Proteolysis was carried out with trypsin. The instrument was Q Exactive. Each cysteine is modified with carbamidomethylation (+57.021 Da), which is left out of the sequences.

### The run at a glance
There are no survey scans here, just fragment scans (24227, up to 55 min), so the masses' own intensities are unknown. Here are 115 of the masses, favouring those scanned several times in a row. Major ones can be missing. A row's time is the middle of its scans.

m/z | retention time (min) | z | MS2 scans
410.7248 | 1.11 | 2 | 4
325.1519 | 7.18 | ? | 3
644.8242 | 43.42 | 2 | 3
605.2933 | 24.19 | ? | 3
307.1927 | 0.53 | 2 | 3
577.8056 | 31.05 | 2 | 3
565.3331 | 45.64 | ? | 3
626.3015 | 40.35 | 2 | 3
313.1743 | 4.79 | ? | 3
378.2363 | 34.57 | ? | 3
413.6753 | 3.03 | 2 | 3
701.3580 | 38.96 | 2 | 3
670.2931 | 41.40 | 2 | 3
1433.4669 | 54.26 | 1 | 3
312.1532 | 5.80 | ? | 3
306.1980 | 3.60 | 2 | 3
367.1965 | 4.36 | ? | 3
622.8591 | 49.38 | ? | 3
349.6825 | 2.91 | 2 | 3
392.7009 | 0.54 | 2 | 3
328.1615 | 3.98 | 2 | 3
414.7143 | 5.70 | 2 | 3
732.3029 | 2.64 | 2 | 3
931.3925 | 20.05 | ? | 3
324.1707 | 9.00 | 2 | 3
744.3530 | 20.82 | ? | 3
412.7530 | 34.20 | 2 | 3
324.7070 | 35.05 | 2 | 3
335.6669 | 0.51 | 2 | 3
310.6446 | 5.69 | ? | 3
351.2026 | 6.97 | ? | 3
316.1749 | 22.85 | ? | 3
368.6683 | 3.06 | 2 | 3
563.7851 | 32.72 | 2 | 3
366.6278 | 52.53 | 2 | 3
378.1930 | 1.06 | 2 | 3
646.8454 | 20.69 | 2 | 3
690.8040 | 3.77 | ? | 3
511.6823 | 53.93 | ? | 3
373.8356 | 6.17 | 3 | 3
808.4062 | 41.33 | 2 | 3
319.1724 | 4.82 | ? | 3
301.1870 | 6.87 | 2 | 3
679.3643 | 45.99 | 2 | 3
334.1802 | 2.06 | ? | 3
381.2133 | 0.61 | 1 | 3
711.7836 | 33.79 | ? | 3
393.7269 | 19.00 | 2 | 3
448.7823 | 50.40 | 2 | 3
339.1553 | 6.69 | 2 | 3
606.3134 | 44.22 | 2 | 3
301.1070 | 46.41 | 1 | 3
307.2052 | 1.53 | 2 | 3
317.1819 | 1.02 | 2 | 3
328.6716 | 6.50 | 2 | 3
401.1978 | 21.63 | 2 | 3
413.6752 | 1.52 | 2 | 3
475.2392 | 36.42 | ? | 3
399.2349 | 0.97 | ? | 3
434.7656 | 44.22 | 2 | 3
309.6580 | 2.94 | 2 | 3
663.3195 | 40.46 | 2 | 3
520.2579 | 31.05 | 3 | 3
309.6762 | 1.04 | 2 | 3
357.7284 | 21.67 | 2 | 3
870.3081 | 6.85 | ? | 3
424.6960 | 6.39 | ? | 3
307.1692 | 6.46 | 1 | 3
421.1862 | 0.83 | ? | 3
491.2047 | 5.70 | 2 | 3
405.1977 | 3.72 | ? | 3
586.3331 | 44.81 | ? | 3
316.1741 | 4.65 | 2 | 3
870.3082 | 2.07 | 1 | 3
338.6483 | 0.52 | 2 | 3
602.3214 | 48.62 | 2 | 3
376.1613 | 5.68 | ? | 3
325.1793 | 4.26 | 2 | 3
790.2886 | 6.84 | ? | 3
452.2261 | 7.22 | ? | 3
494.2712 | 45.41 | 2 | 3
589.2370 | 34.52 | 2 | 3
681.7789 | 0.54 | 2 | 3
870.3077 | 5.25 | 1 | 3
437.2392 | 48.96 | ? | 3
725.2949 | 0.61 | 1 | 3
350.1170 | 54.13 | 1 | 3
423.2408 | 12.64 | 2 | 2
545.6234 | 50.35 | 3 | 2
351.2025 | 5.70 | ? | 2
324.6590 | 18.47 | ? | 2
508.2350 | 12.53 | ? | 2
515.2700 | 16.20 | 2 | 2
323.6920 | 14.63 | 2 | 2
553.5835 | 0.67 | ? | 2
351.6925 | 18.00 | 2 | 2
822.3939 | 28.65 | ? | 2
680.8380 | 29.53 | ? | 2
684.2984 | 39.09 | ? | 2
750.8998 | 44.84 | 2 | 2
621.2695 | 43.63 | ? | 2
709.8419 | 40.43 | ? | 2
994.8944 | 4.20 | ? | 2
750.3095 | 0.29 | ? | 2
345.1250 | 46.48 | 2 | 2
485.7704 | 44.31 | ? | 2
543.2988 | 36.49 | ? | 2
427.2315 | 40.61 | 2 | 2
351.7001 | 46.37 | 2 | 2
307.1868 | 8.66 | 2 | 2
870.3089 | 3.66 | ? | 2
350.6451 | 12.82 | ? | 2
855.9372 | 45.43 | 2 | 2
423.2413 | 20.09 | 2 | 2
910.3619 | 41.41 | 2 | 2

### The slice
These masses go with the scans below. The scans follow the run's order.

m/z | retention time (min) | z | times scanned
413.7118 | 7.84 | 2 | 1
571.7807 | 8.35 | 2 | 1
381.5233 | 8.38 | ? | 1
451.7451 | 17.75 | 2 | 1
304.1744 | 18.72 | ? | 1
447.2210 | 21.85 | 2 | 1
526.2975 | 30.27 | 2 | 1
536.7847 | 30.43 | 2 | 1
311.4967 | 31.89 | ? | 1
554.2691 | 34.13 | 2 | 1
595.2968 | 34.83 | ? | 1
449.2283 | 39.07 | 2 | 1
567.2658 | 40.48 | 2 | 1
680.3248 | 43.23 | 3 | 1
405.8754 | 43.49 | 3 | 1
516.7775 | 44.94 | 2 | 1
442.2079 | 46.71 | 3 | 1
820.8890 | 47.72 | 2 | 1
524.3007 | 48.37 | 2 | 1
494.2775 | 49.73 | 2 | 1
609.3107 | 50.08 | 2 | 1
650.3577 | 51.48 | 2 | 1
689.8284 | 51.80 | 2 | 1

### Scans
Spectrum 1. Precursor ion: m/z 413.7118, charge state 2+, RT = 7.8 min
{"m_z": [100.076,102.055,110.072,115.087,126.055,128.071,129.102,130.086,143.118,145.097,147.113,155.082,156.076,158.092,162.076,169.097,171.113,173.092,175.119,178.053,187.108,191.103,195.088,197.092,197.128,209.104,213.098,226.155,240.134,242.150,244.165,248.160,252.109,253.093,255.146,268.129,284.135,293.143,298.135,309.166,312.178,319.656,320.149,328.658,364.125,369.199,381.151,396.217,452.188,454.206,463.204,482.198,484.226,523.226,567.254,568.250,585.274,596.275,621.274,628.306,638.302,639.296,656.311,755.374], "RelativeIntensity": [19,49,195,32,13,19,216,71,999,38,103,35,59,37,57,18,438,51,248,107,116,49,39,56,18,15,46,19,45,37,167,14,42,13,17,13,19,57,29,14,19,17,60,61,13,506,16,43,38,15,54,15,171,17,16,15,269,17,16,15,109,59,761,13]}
Possible peptides:
1. AVATDGHR [0.99]
Fragment assignments: 110.072 imm. H, 143.118 a(2), 145.097 int(AT-CO), 155.082 int(AT-H2O), 158.092 y(1)-NH3, 171.113 b(2), 173.092 int(AT), 175.119 y(1), 195.088 int(GH), 242.150 b(3), 284.135 y(5)-H2O++, 293.143 y(5)++, 312.178 y(2), 319.656 y(6)-H2O++, 320.149 y(6)-NH3++, 328.658 y(6)++, 369.199 y(3), 484.226 y(4), 568.250 y(5)-NH3, 585.274 y(5), 638.302 y(6)-H2O, 656.311 y(6), 755.374 y(7)

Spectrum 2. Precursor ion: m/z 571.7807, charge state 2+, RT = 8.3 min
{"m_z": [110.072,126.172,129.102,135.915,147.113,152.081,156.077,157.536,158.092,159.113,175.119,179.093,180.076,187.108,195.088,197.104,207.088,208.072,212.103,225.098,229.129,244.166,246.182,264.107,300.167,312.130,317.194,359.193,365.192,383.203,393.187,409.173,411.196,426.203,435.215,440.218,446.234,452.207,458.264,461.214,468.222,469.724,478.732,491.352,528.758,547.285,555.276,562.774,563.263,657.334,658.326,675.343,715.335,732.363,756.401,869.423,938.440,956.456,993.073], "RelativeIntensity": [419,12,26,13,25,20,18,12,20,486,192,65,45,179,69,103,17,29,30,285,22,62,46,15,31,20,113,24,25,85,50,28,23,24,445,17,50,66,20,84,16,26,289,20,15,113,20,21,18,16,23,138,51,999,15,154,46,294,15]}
Possible peptides:
1. SVSHGQTEAAR [0.99]
Fragment assignments: 110.072 imm. H, 158.092 y(1)-NH3, 159.113 a(2), 175.119 y(1), 187.108 b(2), 195.088 int(HG), 197.104 int(SH-CO), 207.088 int(SH-H2O), 225.098 int(SH), 229.129 y(2)-NH3, 300.167 y(3)-NH3, 317.194 y(3), 383.203 a(4), 393.187 b(4)-H2O, 411.196 b(4), 435.215 y(8)++, 446.234 y(4), 468.222 b(5), 469.724 y(9)-H2O++, 478.732 y(9)++, 547.285 y(5), 562.774 prec-H2O++, 563.263 prec-NH3++, 657.334 y(6)-H2O, 675.343 y(6), 715.335 y(7)-NH3, 732.363 y(7), 869.423 y(8), 938.440 y(9)-H2O, 956.456 y(9)

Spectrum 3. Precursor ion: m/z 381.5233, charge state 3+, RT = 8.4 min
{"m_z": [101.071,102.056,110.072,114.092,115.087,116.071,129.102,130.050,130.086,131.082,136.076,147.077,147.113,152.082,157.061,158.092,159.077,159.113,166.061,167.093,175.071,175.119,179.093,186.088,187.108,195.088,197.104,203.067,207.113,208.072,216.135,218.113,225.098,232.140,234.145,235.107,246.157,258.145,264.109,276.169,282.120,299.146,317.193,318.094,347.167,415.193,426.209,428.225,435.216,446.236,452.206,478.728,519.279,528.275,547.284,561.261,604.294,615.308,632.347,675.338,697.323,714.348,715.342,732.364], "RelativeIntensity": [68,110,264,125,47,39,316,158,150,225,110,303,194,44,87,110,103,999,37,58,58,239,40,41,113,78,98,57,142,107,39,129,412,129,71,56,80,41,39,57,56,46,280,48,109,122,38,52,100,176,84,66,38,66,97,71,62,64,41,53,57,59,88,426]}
Same neutral mass as scan 2, in a different charge state and at about the same time. The peaks in common include that scan's y(1), y(3), y(4), y(5), y(6), y(7), y(8)++ and y(9)++.
Possible peptides:
1. SVSHGQTEAAR [0.99]
Fragment assignments: 101.071 imm. Q, 102.056 imm. E, 110.072 imm. H, 158.092 y(1)-NH3, 159.113 a(2), 167.093 int(HG-CO), 175.119 y(1), 186.088 int(GQ), 187.108 b(2), 195.088 int(HG), 197.104 int(SH-CO), 225.098 int(SH), 246.157 y(2), 264.109 int(SHG-H2O), 282.120 int(SHG), 317.193 y(3), 426.209 y(8)-H2O++, 428.225 y(4)-H2O, 435.216 y(8)++, 446.236 y(4), 478.728 y(9)++, 547.284 y(5), 675.338 y(6), 697.323 b(7), 714.348 y(7)-H2O, 715.342 y(7)-NH3, 732.364 y(7)

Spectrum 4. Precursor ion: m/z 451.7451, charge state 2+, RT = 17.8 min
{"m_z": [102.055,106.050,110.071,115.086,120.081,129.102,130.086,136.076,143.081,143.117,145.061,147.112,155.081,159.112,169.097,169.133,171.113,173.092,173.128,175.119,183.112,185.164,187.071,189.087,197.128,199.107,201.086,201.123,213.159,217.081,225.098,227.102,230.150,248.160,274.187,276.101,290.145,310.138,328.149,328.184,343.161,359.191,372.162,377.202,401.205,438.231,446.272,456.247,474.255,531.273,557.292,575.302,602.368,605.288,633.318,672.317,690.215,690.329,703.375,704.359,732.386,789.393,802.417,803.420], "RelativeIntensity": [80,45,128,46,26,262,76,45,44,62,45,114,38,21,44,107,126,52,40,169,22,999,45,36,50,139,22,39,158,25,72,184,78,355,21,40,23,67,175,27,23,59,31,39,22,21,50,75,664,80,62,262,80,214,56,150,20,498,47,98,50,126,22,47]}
Possible peptides:
1. LVDTPETK [0.99]
Fragment assignments: 102.055 imm. E, 129.102 y(1)-H2O, 130.086 y(1)-NH3, 147.112 y(1), 171.113 int(TP-CO), 185.164 a(2), 189.087 int(DT-CO), 199.107 int(TP), 213.159 b(2), 217.081 int(DT), 227.102 int(PE), 230.150 y(2)-H2O, 248.160 y(2), 310.138 int(TPE-H2O), 328.149 int(TPE), 328.184 b(3), 359.191 y(3)-H2O, 377.202 y(3), 456.247 y(4)-H2O, 474.255 y(4), 557.292 y(5)-H2O, 575.302 y(5), 672.317 y(6)-H2O, 690.329 y(6), 789.393 y(7)

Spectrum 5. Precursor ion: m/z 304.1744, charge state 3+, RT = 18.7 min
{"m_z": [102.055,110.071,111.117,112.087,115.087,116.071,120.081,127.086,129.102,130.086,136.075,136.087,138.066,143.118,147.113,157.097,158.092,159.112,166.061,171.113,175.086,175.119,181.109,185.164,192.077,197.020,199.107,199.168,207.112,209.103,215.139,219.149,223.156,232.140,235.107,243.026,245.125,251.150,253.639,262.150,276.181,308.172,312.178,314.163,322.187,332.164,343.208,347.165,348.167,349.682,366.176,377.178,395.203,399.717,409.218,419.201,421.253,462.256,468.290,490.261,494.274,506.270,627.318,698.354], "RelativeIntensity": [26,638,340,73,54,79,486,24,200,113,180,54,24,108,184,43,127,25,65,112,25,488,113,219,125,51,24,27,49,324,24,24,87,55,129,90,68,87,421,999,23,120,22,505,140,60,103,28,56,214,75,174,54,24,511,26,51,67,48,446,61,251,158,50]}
Possible peptides:
1. LVAHLDSR [0.98]
Fragment assignments: 110.071 imm. H, 112.087 imm. R-NH3, 143.118 int(VA-CO), 158.092 y(1)-NH3, 171.113 int(VA), 175.119 y(1), 181.109 int(AH-CO), 185.164 a(2), 209.103 int(AH), 223.156 int(HL-CO), 245.125 y(2)-NH3, 251.150 int(HL), 262.150 y(2), 308.172 int(VAH), 314.163 y(5)++, 322.187 int(AHL), 349.682 y(6)++, 366.176 int(HLD), 377.178 y(3), 421.253 b(4), 490.261 y(4), 627.318 y(5), 698.354 y(6)

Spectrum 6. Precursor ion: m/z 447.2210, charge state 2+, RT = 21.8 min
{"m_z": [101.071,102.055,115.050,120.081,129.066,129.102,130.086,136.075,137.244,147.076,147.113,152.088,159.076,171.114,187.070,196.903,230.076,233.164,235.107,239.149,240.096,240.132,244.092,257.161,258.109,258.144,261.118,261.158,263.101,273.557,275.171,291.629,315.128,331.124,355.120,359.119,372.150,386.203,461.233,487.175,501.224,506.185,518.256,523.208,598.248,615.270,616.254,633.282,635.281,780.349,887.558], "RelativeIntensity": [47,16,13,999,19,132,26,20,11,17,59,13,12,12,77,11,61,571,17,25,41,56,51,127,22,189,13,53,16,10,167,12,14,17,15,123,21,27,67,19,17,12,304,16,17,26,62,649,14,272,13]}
Possible peptides:
1. LFDGGEQK [0.99]
Fragment assignments: 101.071 imm. Q, 102.055 imm. E, 115.050 int(GG), 120.081 imm. F, 129.102 y(1)-H2O, 130.086 y(1)-NH3, 147.113 y(1), 159.076 int(GE-CO), 187.070 int(GE), 230.076 int(DGG), 233.164 a(2), 235.107 int(FD-CO), 240.096 int(EQ-H2O), 244.092 int(GGE), 257.161 y(2)-H2O, 258.109 int(EQ), 258.144 y(2)-NH3, 261.158 b(2), 263.101 int(FD), 275.171 y(2), 315.128 int(GEQ), 359.119 int(DGGE), 372.150 int(GGEQ), 386.203 y(3)-H2O, 461.233 y(4), 501.224 y(5)-NH3, 518.256 y(5), 615.270 y(6)-H2O, 616.254 y(6)-NH3, 633.282 y(6), 780.349 y(7)

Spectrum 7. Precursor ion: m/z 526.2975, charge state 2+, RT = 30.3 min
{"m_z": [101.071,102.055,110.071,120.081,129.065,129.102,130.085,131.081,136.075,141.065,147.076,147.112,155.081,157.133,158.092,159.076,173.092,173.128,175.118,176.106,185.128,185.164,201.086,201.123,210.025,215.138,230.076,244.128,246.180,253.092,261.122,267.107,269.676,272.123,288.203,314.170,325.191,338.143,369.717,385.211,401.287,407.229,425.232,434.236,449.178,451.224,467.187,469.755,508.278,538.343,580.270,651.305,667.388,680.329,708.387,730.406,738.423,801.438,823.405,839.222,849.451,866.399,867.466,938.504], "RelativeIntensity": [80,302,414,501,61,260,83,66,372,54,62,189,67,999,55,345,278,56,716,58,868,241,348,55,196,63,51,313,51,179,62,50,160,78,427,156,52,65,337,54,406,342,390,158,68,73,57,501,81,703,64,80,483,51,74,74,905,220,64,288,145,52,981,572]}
Possible peptides:
1. LAEAEHLIR [0.50]
2. LAEAEHLLR [0.50]
Fragment assignments, taking the likeliest candidate: 102.055 imm. E, 110.071 imm. H, 157.133 a(2), 158.092 y(1)-NH3, 173.092 int(AE-CO), 175.118 y(1), 185.128 b(2), 201.086 int(AE), 267.107 int(EH), 269.676 y(4)++, 272.123 int(AEA), 288.203 y(2), 314.170 b(3), 325.191 y(5)-H2O++, 338.143 int(AEH), 369.717 y(6)++, 385.211 b(4), 401.287 y(3), 425.232 y(7)-H2O++, 434.236 y(7)++, 467.187 int(EAEH), 469.755 y(8)++, 538.343 y(4), 651.305 b(6), 667.388 y(5), 738.423 y(6), 849.451 y(7)-H2O, 867.466 y(7), 938.504 y(8)

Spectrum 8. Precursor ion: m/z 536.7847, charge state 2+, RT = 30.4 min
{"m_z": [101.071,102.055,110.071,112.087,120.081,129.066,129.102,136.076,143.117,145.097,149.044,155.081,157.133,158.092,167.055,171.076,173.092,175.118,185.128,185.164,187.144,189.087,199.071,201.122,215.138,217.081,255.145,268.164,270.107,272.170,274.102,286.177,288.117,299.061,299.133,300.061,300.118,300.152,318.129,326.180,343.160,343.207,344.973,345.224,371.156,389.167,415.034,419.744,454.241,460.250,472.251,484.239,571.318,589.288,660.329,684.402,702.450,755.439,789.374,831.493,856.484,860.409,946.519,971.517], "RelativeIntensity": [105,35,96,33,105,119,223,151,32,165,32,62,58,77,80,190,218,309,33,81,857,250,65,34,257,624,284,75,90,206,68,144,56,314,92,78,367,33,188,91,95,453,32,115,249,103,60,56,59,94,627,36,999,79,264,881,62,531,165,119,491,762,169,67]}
Possible peptides:
1. TDTALVEAPR [0.99]
Fragment assignments: 102.055 imm. E, 112.087 imm. R-NH3, 145.097 int(TA-CO), 155.081 int(TA-H2O), 157.133 int(AL-CO), 158.092 y(1)-NH3, 173.092 int(TA), 175.118 y(1), 185.128 int(AL), 189.087 a(2), 199.071 b(2)-H2O, 217.081 b(2), 255.145 y(2)-NH3, 268.164 int(TAL-H2O), 270.107 int(DTA-H2O), 272.170 y(2), 286.177 int(TAL), 288.117 int(DTA), 300.118 b(3)-H2O, 300.152 int(VEA), 318.129 b(3), 326.180 y(3)-NH3, 343.207 y(3), 371.156 b(4)-H2O, 389.167 b(4), 419.744 y(8)-H2O++, 454.241 y(4)-H2O, 472.251 y(4), 484.239 b(5)-H2O, 571.318 y(5), 684.402 y(6), 755.439 y(7), 856.484 y(8), 971.517 y(9)

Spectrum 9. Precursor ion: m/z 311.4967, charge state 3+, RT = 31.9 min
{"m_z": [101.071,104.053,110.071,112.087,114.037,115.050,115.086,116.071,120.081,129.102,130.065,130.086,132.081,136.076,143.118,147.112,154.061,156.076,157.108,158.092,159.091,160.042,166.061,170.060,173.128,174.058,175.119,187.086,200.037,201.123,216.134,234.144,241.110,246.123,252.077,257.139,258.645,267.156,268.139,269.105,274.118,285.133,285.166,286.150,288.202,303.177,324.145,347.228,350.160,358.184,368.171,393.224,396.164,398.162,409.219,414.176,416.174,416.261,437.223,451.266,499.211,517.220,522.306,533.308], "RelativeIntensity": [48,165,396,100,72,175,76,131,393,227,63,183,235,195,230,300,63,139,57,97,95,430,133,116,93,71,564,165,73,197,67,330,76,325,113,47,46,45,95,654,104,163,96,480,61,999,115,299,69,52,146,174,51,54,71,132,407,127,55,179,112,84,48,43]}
Possible peptides:
1. MHFTIQR [0.95]
Fragment assignments: 101.071 imm. Q, 104.053 imm. M, 110.071 imm. H, 112.087 imm. R-NH3, 120.081 imm. F, 157.108 y(1)-H2O, 158.092 y(1)-NH3, 175.119 y(1), 241.110 a(2), 257.139 int(HF-CO), 269.105 b(2), 285.133 int(HF), 285.166 y(2)-H2O, 286.150 y(2)-NH3, 303.177 y(2), 398.162 b(3)-H2O, 416.174 b(3), 416.261 y(3), 499.211 b(4)-H2O, 517.220 b(4)

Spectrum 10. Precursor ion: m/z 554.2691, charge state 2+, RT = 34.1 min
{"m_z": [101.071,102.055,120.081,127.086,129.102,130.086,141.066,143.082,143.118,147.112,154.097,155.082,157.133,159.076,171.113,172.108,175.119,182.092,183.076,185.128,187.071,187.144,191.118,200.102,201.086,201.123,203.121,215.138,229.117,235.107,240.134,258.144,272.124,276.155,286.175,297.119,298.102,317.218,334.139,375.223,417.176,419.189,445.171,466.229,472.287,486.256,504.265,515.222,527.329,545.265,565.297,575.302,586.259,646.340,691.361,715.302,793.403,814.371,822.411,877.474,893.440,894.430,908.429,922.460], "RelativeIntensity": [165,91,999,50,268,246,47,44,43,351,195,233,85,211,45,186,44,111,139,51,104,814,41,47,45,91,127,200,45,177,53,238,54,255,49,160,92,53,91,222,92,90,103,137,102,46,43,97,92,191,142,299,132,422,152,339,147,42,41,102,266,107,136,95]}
Possible peptides:
1. QADFAAEVEK [0.99]
Fragment assignments: 101.071 a(1), 102.055 imm. E, 120.081 imm. F, 129.102 y(1)-H2O, 130.086 y(1)-NH3, 143.082 int(AA), 147.112 y(1), 159.076 int(AD-CO), 172.108 a(2), 182.092 b(2)-H2O, 183.076 b(2)-NH3, 187.071 int(AD), 200.102 b(2), 201.086 int(AE), 201.123 int(EV-CO), 229.117 int(EV), 258.144 y(2)-H2O, 272.124 int(AAE), 276.155 y(2), 297.119 b(3)-H2O, 298.102 b(3)-NH3, 334.139 int(ADF), 375.223 y(3), 419.189 int(FAAE), 445.171 b(4)-NH3, 486.256 y(4)-H2O, 504.265 y(4), 515.222 b(5)-H2O, 545.265 prec-H2O++, 575.302 y(5), 586.259 b(6)-H2O, 646.340 y(6), 715.302 b(7)-H2O, 793.403 y(7), 814.371 b(8)-H2O, 908.429 y(8)
Probably co-isolated: TIAMGSTEGLK/2 at m/z 554.29, with 215.138 b(2), 286.175 b(3), 317.218 y(3), 691.361 y(7), 893.440 y(9)

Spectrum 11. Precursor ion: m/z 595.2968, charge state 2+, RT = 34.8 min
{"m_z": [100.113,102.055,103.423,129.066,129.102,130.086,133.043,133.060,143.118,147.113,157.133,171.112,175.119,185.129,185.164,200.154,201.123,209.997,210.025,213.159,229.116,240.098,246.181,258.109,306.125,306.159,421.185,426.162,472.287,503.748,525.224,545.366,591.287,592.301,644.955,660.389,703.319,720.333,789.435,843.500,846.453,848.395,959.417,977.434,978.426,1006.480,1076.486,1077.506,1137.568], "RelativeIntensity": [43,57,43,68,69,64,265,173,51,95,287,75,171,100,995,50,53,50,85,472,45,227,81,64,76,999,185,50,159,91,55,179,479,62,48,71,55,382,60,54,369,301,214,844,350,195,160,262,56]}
Possible peptides:
1. IVEQEGLDMR [0.99]
Fragment assignments: 102.055 imm. E, 143.118 int(GL-CO), 171.112 int(GL), 175.119 y(1), 185.164 a(2), 201.123 int(VE-CO), 213.159 b(2), 229.116 int(VE), 240.098 int(EQ-H2O), 258.109 int(EQ), 306.159 y(2), 421.185 y(3), 591.287 y(5), 720.333 y(6), 848.395 y(7), 959.417 y(8)-H2O, 977.434 y(8), 1076.486 y(9)

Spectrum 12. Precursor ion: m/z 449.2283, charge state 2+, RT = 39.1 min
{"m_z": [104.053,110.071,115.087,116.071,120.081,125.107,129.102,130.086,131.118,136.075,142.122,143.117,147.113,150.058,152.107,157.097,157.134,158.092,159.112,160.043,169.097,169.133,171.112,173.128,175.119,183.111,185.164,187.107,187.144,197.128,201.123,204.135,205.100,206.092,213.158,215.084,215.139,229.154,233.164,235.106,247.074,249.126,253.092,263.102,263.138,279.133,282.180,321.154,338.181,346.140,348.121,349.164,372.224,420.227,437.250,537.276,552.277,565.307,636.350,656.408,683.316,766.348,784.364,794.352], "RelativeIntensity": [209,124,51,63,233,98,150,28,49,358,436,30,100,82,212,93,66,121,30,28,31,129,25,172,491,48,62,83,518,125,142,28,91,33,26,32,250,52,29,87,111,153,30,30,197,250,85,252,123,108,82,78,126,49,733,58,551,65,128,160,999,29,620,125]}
Possible peptides:
1. LTMDVYR [0.99]
Fragment assignments: 104.053 imm. M, 136.075 imm. Y, 158.092 y(1)-NH3, 175.119 y(1), 187.144 a(2), 197.128 b(2)-H2O, 215.139 b(2), 247.074 int(MD), 263.138 int(VY), 321.154 y(2)-NH3, 338.181 y(2), 346.140 int(MDV), 348.121 int(TMD), 420.227 y(3)-NH3, 437.250 y(3), 552.277 y(4), 683.316 y(5), 766.348 y(6)-H2O, 784.364 y(6)

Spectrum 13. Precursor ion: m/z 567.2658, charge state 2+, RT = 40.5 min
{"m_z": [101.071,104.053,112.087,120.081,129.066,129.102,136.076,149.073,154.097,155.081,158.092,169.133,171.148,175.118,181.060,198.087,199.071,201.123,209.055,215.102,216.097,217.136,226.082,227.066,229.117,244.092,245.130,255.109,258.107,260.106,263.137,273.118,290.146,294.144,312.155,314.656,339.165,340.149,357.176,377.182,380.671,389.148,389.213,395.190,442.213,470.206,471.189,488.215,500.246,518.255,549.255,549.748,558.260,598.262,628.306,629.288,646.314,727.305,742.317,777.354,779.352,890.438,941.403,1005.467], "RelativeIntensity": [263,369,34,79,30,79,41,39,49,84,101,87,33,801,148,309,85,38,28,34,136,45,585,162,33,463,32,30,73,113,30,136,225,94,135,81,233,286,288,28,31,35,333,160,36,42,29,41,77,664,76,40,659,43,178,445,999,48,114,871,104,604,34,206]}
Possible peptides:
1. QDLMQEVDR [0.99]
Fragment assignments: 101.071 a(1), 104.053 imm. M, 112.087 imm. R-NH3, 158.092 y(1)-NH3, 175.118 y(1), 201.123 int(DL-CO), 215.102 int(VD), 216.097 a(2), 217.136 int(LM-CO), 226.082 b(2)-H2O, 227.066 b(2)-NH3, 229.117 int(DL), 244.092 b(2), 245.130 int(LM), 258.107 int(QE), 260.106 int(MQ), 273.118 y(2)-NH3, 290.146 y(2), 314.656 y(5)-H2O++, 339.165 b(3)-H2O, 340.149 b(3)-NH3, 357.176 b(3), 380.671 y(6)-NH3++, 389.148 int(MQE), 389.213 y(3), 470.206 b(4)-H2O, 471.189 b(4)-NH3, 488.215 b(4), 500.246 y(4)-H2O, 518.255 y(4), 558.260 prec-H2O++, 598.262 b(5)-H2O, 628.306 y(5)-H2O, 629.288 y(5)-NH3, 646.314 y(5), 727.305 b(6)-H2O, 777.354 y(6), 890.438 y(7), 941.403 b(8)-H2O, 1005.467 y(8)

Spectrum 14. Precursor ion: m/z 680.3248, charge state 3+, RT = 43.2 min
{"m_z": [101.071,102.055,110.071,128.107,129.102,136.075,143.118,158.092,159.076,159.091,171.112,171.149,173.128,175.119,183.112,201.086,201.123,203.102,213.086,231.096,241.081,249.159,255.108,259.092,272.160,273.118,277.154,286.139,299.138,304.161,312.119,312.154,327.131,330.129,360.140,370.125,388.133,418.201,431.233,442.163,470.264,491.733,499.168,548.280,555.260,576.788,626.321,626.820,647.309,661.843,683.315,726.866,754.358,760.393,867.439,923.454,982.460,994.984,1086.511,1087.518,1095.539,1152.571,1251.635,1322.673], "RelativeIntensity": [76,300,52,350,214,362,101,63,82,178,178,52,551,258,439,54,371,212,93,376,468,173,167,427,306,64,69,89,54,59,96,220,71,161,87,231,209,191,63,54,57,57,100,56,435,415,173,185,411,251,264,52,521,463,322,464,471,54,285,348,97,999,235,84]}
Possible peptides:
1. VTEEEEAVGLDLAQHNER [0.99]
Fragment assignments: 101.071 imm. Q, 102.055 imm. E, 110.071 imm. H, 143.118 int(AV-CO), 158.092 y(1)-NH3, 171.112 int(AV), 173.128 a(2), 175.119 y(1), 183.112 b(2)-H2O, 201.086 int(EA), 201.123 b(2), 203.102 int(TE-CO), 213.086 int(TE-H2O), 231.096 int(TE), 241.081 int(EE-H2O), 259.092 int(EE), 286.139 int(GLD), 304.161 y(2), 312.119 int(EEA-H2O), 312.154 b(3)-H2O, 330.129 int(EEA), 360.140 int(TEE), 370.125 int(EEE-H2O), 388.133 int(EEE), 418.201 y(3), 491.733 y(8)++, 548.280 y(9)++, 555.260 y(4), 576.788 y(10)++, 626.321 y(11)++, 626.820 y(11)++ isotope, 661.843 y(12)++, 683.315 y(5), 754.358 y(6), 867.439 y(7), 982.460 y(8), 1095.539 y(9), 1152.571 y(10), 1251.635 y(11), 1322.673 y(12)

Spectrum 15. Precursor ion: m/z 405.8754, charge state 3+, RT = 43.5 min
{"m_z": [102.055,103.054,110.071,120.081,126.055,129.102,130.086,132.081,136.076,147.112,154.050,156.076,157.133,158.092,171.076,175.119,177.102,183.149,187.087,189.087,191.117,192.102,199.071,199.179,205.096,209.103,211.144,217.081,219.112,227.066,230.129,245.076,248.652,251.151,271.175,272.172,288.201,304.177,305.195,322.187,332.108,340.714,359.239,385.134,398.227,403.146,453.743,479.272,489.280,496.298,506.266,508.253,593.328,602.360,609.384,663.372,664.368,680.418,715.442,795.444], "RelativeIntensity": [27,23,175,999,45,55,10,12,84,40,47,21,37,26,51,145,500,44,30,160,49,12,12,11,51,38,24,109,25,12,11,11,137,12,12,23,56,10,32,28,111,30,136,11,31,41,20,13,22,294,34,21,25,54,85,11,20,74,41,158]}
Possible peptides:
1. GFSEDAIHALR [0.99]
Fragment assignments: 102.055 imm. E, 110.071 imm. H, 120.081 imm. F, 158.092 y(1)-NH3, 175.119 y(1), 177.102 a(2), 187.087 b(2)-H2O, 189.087 int(SE-CO), 199.071 int(SE-H2O), 205.096 b(2), 209.103 int(HA), 217.081 int(SE), 227.066 int(ED-H2O), 245.076 int(ED), 248.652 y(4)++, 251.151 int(IH), 271.175 y(2)-NH3, 288.201 y(2), 305.195 y(5)++, 322.187 int(AIH), 332.108 int(SED), 340.714 y(6)++, 359.239 y(3), 398.227 y(7)++, 403.146 int(SEDA), 453.743 y(8)-H2O++, 479.272 y(4)-NH3, 496.298 y(4), 506.266 y(9)++, 609.384 y(5), 680.418 y(6), 795.444 y(7)

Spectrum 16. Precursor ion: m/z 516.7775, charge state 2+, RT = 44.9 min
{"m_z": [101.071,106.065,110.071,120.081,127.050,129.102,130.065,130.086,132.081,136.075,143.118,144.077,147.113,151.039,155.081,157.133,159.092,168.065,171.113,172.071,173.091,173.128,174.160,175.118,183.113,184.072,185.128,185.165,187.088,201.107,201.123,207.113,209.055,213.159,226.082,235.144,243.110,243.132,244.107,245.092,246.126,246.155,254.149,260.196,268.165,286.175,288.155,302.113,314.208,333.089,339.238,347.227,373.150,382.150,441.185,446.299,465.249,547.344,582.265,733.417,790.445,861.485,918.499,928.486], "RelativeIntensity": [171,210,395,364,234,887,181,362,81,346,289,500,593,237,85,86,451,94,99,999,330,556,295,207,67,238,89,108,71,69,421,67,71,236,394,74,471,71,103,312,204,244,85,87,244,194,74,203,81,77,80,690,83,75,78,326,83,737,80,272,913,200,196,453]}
Possible peptides:
1. NGAGWTVSIK [0.99]
Fragment assignments: 129.102 y(1)-H2O, 130.086 y(1)-NH3, 144.077 a(2), 147.113 y(1), 159.092 imm. W, 172.071 b(2), 173.128 int(TV-CO), 183.113 int(TV-H2O), 201.123 int(TV), 226.082 b(3)-NH3, 243.110 b(3), 244.107 int(GW), 260.196 y(2), 288.155 int(TVS), 347.227 y(3), 446.299 y(4), 547.344 y(5), 733.417 y(6), 790.445 y(7), 861.485 y(8), 918.499 y(9)

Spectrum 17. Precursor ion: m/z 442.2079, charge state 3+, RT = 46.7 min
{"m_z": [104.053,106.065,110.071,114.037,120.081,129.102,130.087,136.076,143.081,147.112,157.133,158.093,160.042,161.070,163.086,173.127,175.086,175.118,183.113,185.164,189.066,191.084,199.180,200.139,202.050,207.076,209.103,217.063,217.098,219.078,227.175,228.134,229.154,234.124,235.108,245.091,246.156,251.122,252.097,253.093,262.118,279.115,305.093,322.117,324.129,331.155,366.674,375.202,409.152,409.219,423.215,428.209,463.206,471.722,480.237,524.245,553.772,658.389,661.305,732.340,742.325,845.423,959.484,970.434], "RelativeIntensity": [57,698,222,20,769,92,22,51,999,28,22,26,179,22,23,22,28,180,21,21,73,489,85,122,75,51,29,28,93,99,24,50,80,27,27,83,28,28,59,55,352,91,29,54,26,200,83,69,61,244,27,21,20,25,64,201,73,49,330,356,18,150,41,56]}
Possible peptides:
1. SMFNLAHDYAR [0.99]
Fragment assignments: 104.053 imm. M, 110.071 imm. H, 120.081 imm. F, 136.076 imm. Y, 158.093 y(1)-NH3, 175.118 y(1), 191.084 a(2), 200.139 int(NL-CO), 209.103 int(AH), 219.078 b(2), 228.134 int(NL), 234.124 int(FN-CO), 235.108 int(YA), 246.156 y(2), 251.122 int(MF-CO), 253.093 int(HD), 262.118 int(FN), 279.115 int(MF), 324.129 int(AHD), 331.155 y(5)++, 366.674 y(6)++, 375.202 int(FNL), 409.219 y(3), 423.215 y(7)++, 471.722 y(8)-NH3++, 480.237 y(8)++, 524.245 y(4), 553.772 y(9)++, 661.305 y(5), 732.340 y(6), 845.423 y(7)

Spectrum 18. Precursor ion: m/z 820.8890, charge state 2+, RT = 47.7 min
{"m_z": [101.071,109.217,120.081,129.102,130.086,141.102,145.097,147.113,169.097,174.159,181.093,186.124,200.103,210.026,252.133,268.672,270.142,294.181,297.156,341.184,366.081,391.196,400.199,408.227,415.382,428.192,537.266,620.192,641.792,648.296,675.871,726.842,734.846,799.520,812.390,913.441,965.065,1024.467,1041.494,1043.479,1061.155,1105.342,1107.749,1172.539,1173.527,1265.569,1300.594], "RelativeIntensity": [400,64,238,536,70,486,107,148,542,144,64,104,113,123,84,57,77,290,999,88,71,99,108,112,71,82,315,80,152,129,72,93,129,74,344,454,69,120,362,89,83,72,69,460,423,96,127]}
Possible peptides:
1. ATPAQMQTFQENFK [0.99]
Fragment assignments: 101.071 imm. Q, 120.081 imm. F, 129.102 y(1)-H2O, 130.086 y(1)-NH3, 141.102 int(PA-CO), 145.097 a(2), 147.113 y(1), 169.097 int(PA), 200.103 int(AQ), 252.133 b(3)-H2O, 270.142 b(3), 294.181 y(2), 297.156 int(PAQ), 341.184 b(4), 391.196 y(3)-NH3, 408.227 y(3), 428.192 int(PAQM), 537.266 y(4), 641.792 y(10)-H2O++, 648.296 y(5)-NH3, 734.846 y(12)++, 812.390 y(6), 913.441 y(7), 1024.467 y(8)-NH3, 1041.494 y(8), 1172.539 y(9), 1300.594 y(10)

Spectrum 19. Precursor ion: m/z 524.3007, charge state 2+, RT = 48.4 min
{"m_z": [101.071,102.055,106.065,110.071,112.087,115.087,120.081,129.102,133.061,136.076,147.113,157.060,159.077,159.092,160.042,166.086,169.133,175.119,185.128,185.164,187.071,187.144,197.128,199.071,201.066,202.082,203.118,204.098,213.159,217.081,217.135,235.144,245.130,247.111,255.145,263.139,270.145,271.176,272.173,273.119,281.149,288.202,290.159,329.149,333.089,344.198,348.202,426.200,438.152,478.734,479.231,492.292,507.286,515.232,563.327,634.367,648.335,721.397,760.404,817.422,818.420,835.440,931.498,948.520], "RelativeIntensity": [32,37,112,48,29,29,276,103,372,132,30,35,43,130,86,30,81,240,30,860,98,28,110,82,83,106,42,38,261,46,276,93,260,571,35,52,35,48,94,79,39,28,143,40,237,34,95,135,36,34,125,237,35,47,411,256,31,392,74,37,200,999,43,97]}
Possible peptides:
1. VLNSAAGFLR [0.99]
Fragment assignments: 112.087 imm. R-NH3, 120.081 imm. F, 159.077 int(SA), 175.119 y(1), 185.164 a(2), 202.082 int(NS), 213.159 b(2), 271.176 y(2)-NH3, 273.119 int(NSA), 288.202 y(2), 492.292 y(4), 563.327 y(5), 634.367 y(6), 721.397 y(7), 760.404 b(8), 817.422 y(8)-H2O, 818.420 y(8)-NH3, 835.440 y(8), 931.498 y(9)-NH3, 948.520 y(9)

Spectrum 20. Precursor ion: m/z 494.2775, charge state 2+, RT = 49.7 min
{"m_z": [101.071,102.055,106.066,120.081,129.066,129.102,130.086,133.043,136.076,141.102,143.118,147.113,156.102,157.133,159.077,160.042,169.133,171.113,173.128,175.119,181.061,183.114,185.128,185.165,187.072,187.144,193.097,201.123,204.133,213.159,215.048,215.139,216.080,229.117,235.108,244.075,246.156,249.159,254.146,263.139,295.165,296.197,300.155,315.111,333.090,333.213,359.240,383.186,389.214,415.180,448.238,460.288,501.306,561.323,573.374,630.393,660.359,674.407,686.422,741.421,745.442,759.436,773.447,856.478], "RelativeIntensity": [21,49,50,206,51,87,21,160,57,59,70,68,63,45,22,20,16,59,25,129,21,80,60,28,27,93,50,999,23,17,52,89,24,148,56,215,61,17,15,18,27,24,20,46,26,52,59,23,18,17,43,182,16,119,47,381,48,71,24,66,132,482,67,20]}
Possible peptides:
1. DIEGLTLAR [0.99]
Fragment assignments: 102.055 imm. E, 143.118 int(GL-CO), 157.133 int(LA-CO), 159.077 int(EG-CO), 171.113 int(GL), 175.119 y(1), 185.128 int(LA), 187.072 int(EG), 187.144 int(LT-CO), 201.123 a(2), 215.139 int(LT), 229.117 b(2), 246.156 y(2), 300.155 int(IEG), 359.240 y(3), 415.180 b(4), 460.288 y(4), 573.374 y(5), 630.393 y(6), 741.421 y(7)-H2O, 759.436 y(7)

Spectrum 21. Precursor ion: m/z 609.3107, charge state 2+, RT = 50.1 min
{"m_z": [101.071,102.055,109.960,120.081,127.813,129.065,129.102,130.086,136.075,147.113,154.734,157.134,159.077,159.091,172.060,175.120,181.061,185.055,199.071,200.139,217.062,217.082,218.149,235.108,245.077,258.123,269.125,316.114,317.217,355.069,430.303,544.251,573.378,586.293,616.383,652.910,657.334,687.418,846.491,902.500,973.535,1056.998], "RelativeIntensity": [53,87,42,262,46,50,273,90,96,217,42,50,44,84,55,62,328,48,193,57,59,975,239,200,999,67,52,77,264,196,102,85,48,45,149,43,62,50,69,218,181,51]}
Possible peptides:
1. DEAGGTAWLVAK [0.99]
Fragment assignments: 101.071 int(AG-CO), 102.055 imm. E, 129.065 int(AG), 129.102 y(1)-H2O, 130.086 y(1)-NH3, 147.113 y(1), 159.077 int(GT), 159.091 imm. W, 200.139 y(2)-H2O, 217.082 a(2), 218.149 y(2), 245.077 b(2), 258.123 int(AW), 316.114 b(3), 317.217 y(3), 430.303 y(4), 616.383 y(5), 687.418 y(6), 902.500 y(9), 973.535 y(10)

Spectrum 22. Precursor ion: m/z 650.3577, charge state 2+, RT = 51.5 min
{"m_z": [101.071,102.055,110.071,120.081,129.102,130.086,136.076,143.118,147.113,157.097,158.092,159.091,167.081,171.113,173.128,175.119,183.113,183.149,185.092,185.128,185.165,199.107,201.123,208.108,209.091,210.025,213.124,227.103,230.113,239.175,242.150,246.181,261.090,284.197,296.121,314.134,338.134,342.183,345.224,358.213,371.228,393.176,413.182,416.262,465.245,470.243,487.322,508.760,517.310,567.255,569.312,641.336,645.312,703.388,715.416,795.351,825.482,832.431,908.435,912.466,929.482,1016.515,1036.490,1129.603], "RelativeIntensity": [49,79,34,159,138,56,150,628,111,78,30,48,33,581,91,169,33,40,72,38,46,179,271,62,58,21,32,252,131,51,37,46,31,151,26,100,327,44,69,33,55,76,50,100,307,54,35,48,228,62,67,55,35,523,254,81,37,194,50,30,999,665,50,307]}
Possible peptides:
1. AVISPEWTAGIR [0.99]
Fragment assignments: 102.055 imm. E, 143.118 a(2), 157.097 int(SP-CO), 158.092 y(1)-NH3, 159.091 imm. W, 167.081 int(SP-H2O), 171.113 b(2), 173.128 int(IS-CO), 175.119 y(1), 183.113 int(IS-H2O), 185.092 int(SP), 199.107 int(PE-CO), 201.123 int(IS), 209.091 int(PE-H2O), 227.103 int(PE), 230.113 int(TAG), 242.150 int(AGI), 284.197 b(3), 296.121 int(SPE-H2O), 314.134 int(SPE), 345.224 y(3), 371.228 b(4), 413.182 int(PEW), 416.262 y(4), 465.245 y(8)++, 508.760 y(9)++, 517.310 y(5), 703.388 y(6), 832.431 y(7), 929.482 y(8), 1016.515 y(9), 1129.603 y(10)

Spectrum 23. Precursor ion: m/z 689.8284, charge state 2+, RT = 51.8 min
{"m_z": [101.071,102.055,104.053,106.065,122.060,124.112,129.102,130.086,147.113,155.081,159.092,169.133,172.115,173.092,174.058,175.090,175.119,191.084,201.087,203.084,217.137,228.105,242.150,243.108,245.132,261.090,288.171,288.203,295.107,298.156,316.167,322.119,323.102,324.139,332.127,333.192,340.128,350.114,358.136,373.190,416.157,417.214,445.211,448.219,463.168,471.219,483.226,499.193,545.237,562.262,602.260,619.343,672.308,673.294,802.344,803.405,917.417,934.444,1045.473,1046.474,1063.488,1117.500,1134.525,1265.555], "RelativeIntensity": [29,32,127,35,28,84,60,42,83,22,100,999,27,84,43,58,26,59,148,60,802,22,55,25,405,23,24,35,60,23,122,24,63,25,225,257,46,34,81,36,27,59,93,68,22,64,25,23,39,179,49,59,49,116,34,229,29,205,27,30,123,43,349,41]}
Possible peptides:
1. LMAEMLQNDWK [0.99]
Fragment assignments: 101.071 imm. Q, 102.055 imm. E, 104.053 imm. M, 129.102 y(1)-H2O, 130.086 y(1)-NH3, 147.113 y(1), 159.092 imm. W, 173.092 int(AE-CO), 175.090 int(MA-CO), 201.087 int(AE), 203.084 int(MA), 217.137 a(2), 242.150 int(LQ), 243.108 int(QN), 245.132 b(2), 261.090 int(EM), 288.171 a(3), 298.156 b(3)-H2O, 316.167 b(3), 332.127 int(MAE), 333.192 y(2), 358.136 int(QND), 373.190 int(MLQ), 416.157 int(NDW), 417.214 a(4), 445.211 b(4), 448.219 y(3), 463.168 int(MAEM), 471.219 int(LQND), 545.237 y(4)-NH3, 562.262 y(4), 672.308 y(5)-H2O, 673.294 y(5)-NH3, 803.405 y(6), 917.417 y(7)-NH3, 934.444 y(7), 1045.473 y(8)-H2O, 1046.474 b(9), 1063.488 y(8), 1117.500 y(9)-NH3, 1134.525 y(9), 1265.555 y(10)

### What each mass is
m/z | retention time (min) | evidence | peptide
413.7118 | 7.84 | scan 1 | AVATDGHR
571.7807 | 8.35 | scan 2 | SVSHGQTEAAR
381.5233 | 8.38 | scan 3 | SVSHGQTEAAR
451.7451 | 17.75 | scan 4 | LVDTPETK
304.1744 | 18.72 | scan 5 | LVAHLDSR
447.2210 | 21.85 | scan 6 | LFDGGEQK
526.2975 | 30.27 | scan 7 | LAEAEHLIR (I or L uncertain)
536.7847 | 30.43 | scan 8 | TDTALVEAPR
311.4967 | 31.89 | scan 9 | MHFTIQR
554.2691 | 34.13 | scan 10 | QADFAAEVEK
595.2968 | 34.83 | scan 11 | IVEQEGLDMR
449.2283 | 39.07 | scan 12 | LTMDVYR
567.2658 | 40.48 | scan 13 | QDLMQEVDR
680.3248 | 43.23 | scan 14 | VTEEEEAVGLDLAQHNER
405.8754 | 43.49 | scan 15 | GFSEDAIHALR
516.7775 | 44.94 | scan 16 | NGAGWTVSIK
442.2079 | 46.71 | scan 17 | SMFNLAHDYAR
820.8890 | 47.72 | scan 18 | ATPAQMQTFQENFK
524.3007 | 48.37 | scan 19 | VLNSAAGFLR
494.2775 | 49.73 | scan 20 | DIEGLTLAR
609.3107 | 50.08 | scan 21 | DEAGGTAWLVAK
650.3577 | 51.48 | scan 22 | AVISPEWTAGIR
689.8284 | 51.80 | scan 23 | LMAEMLQNDWK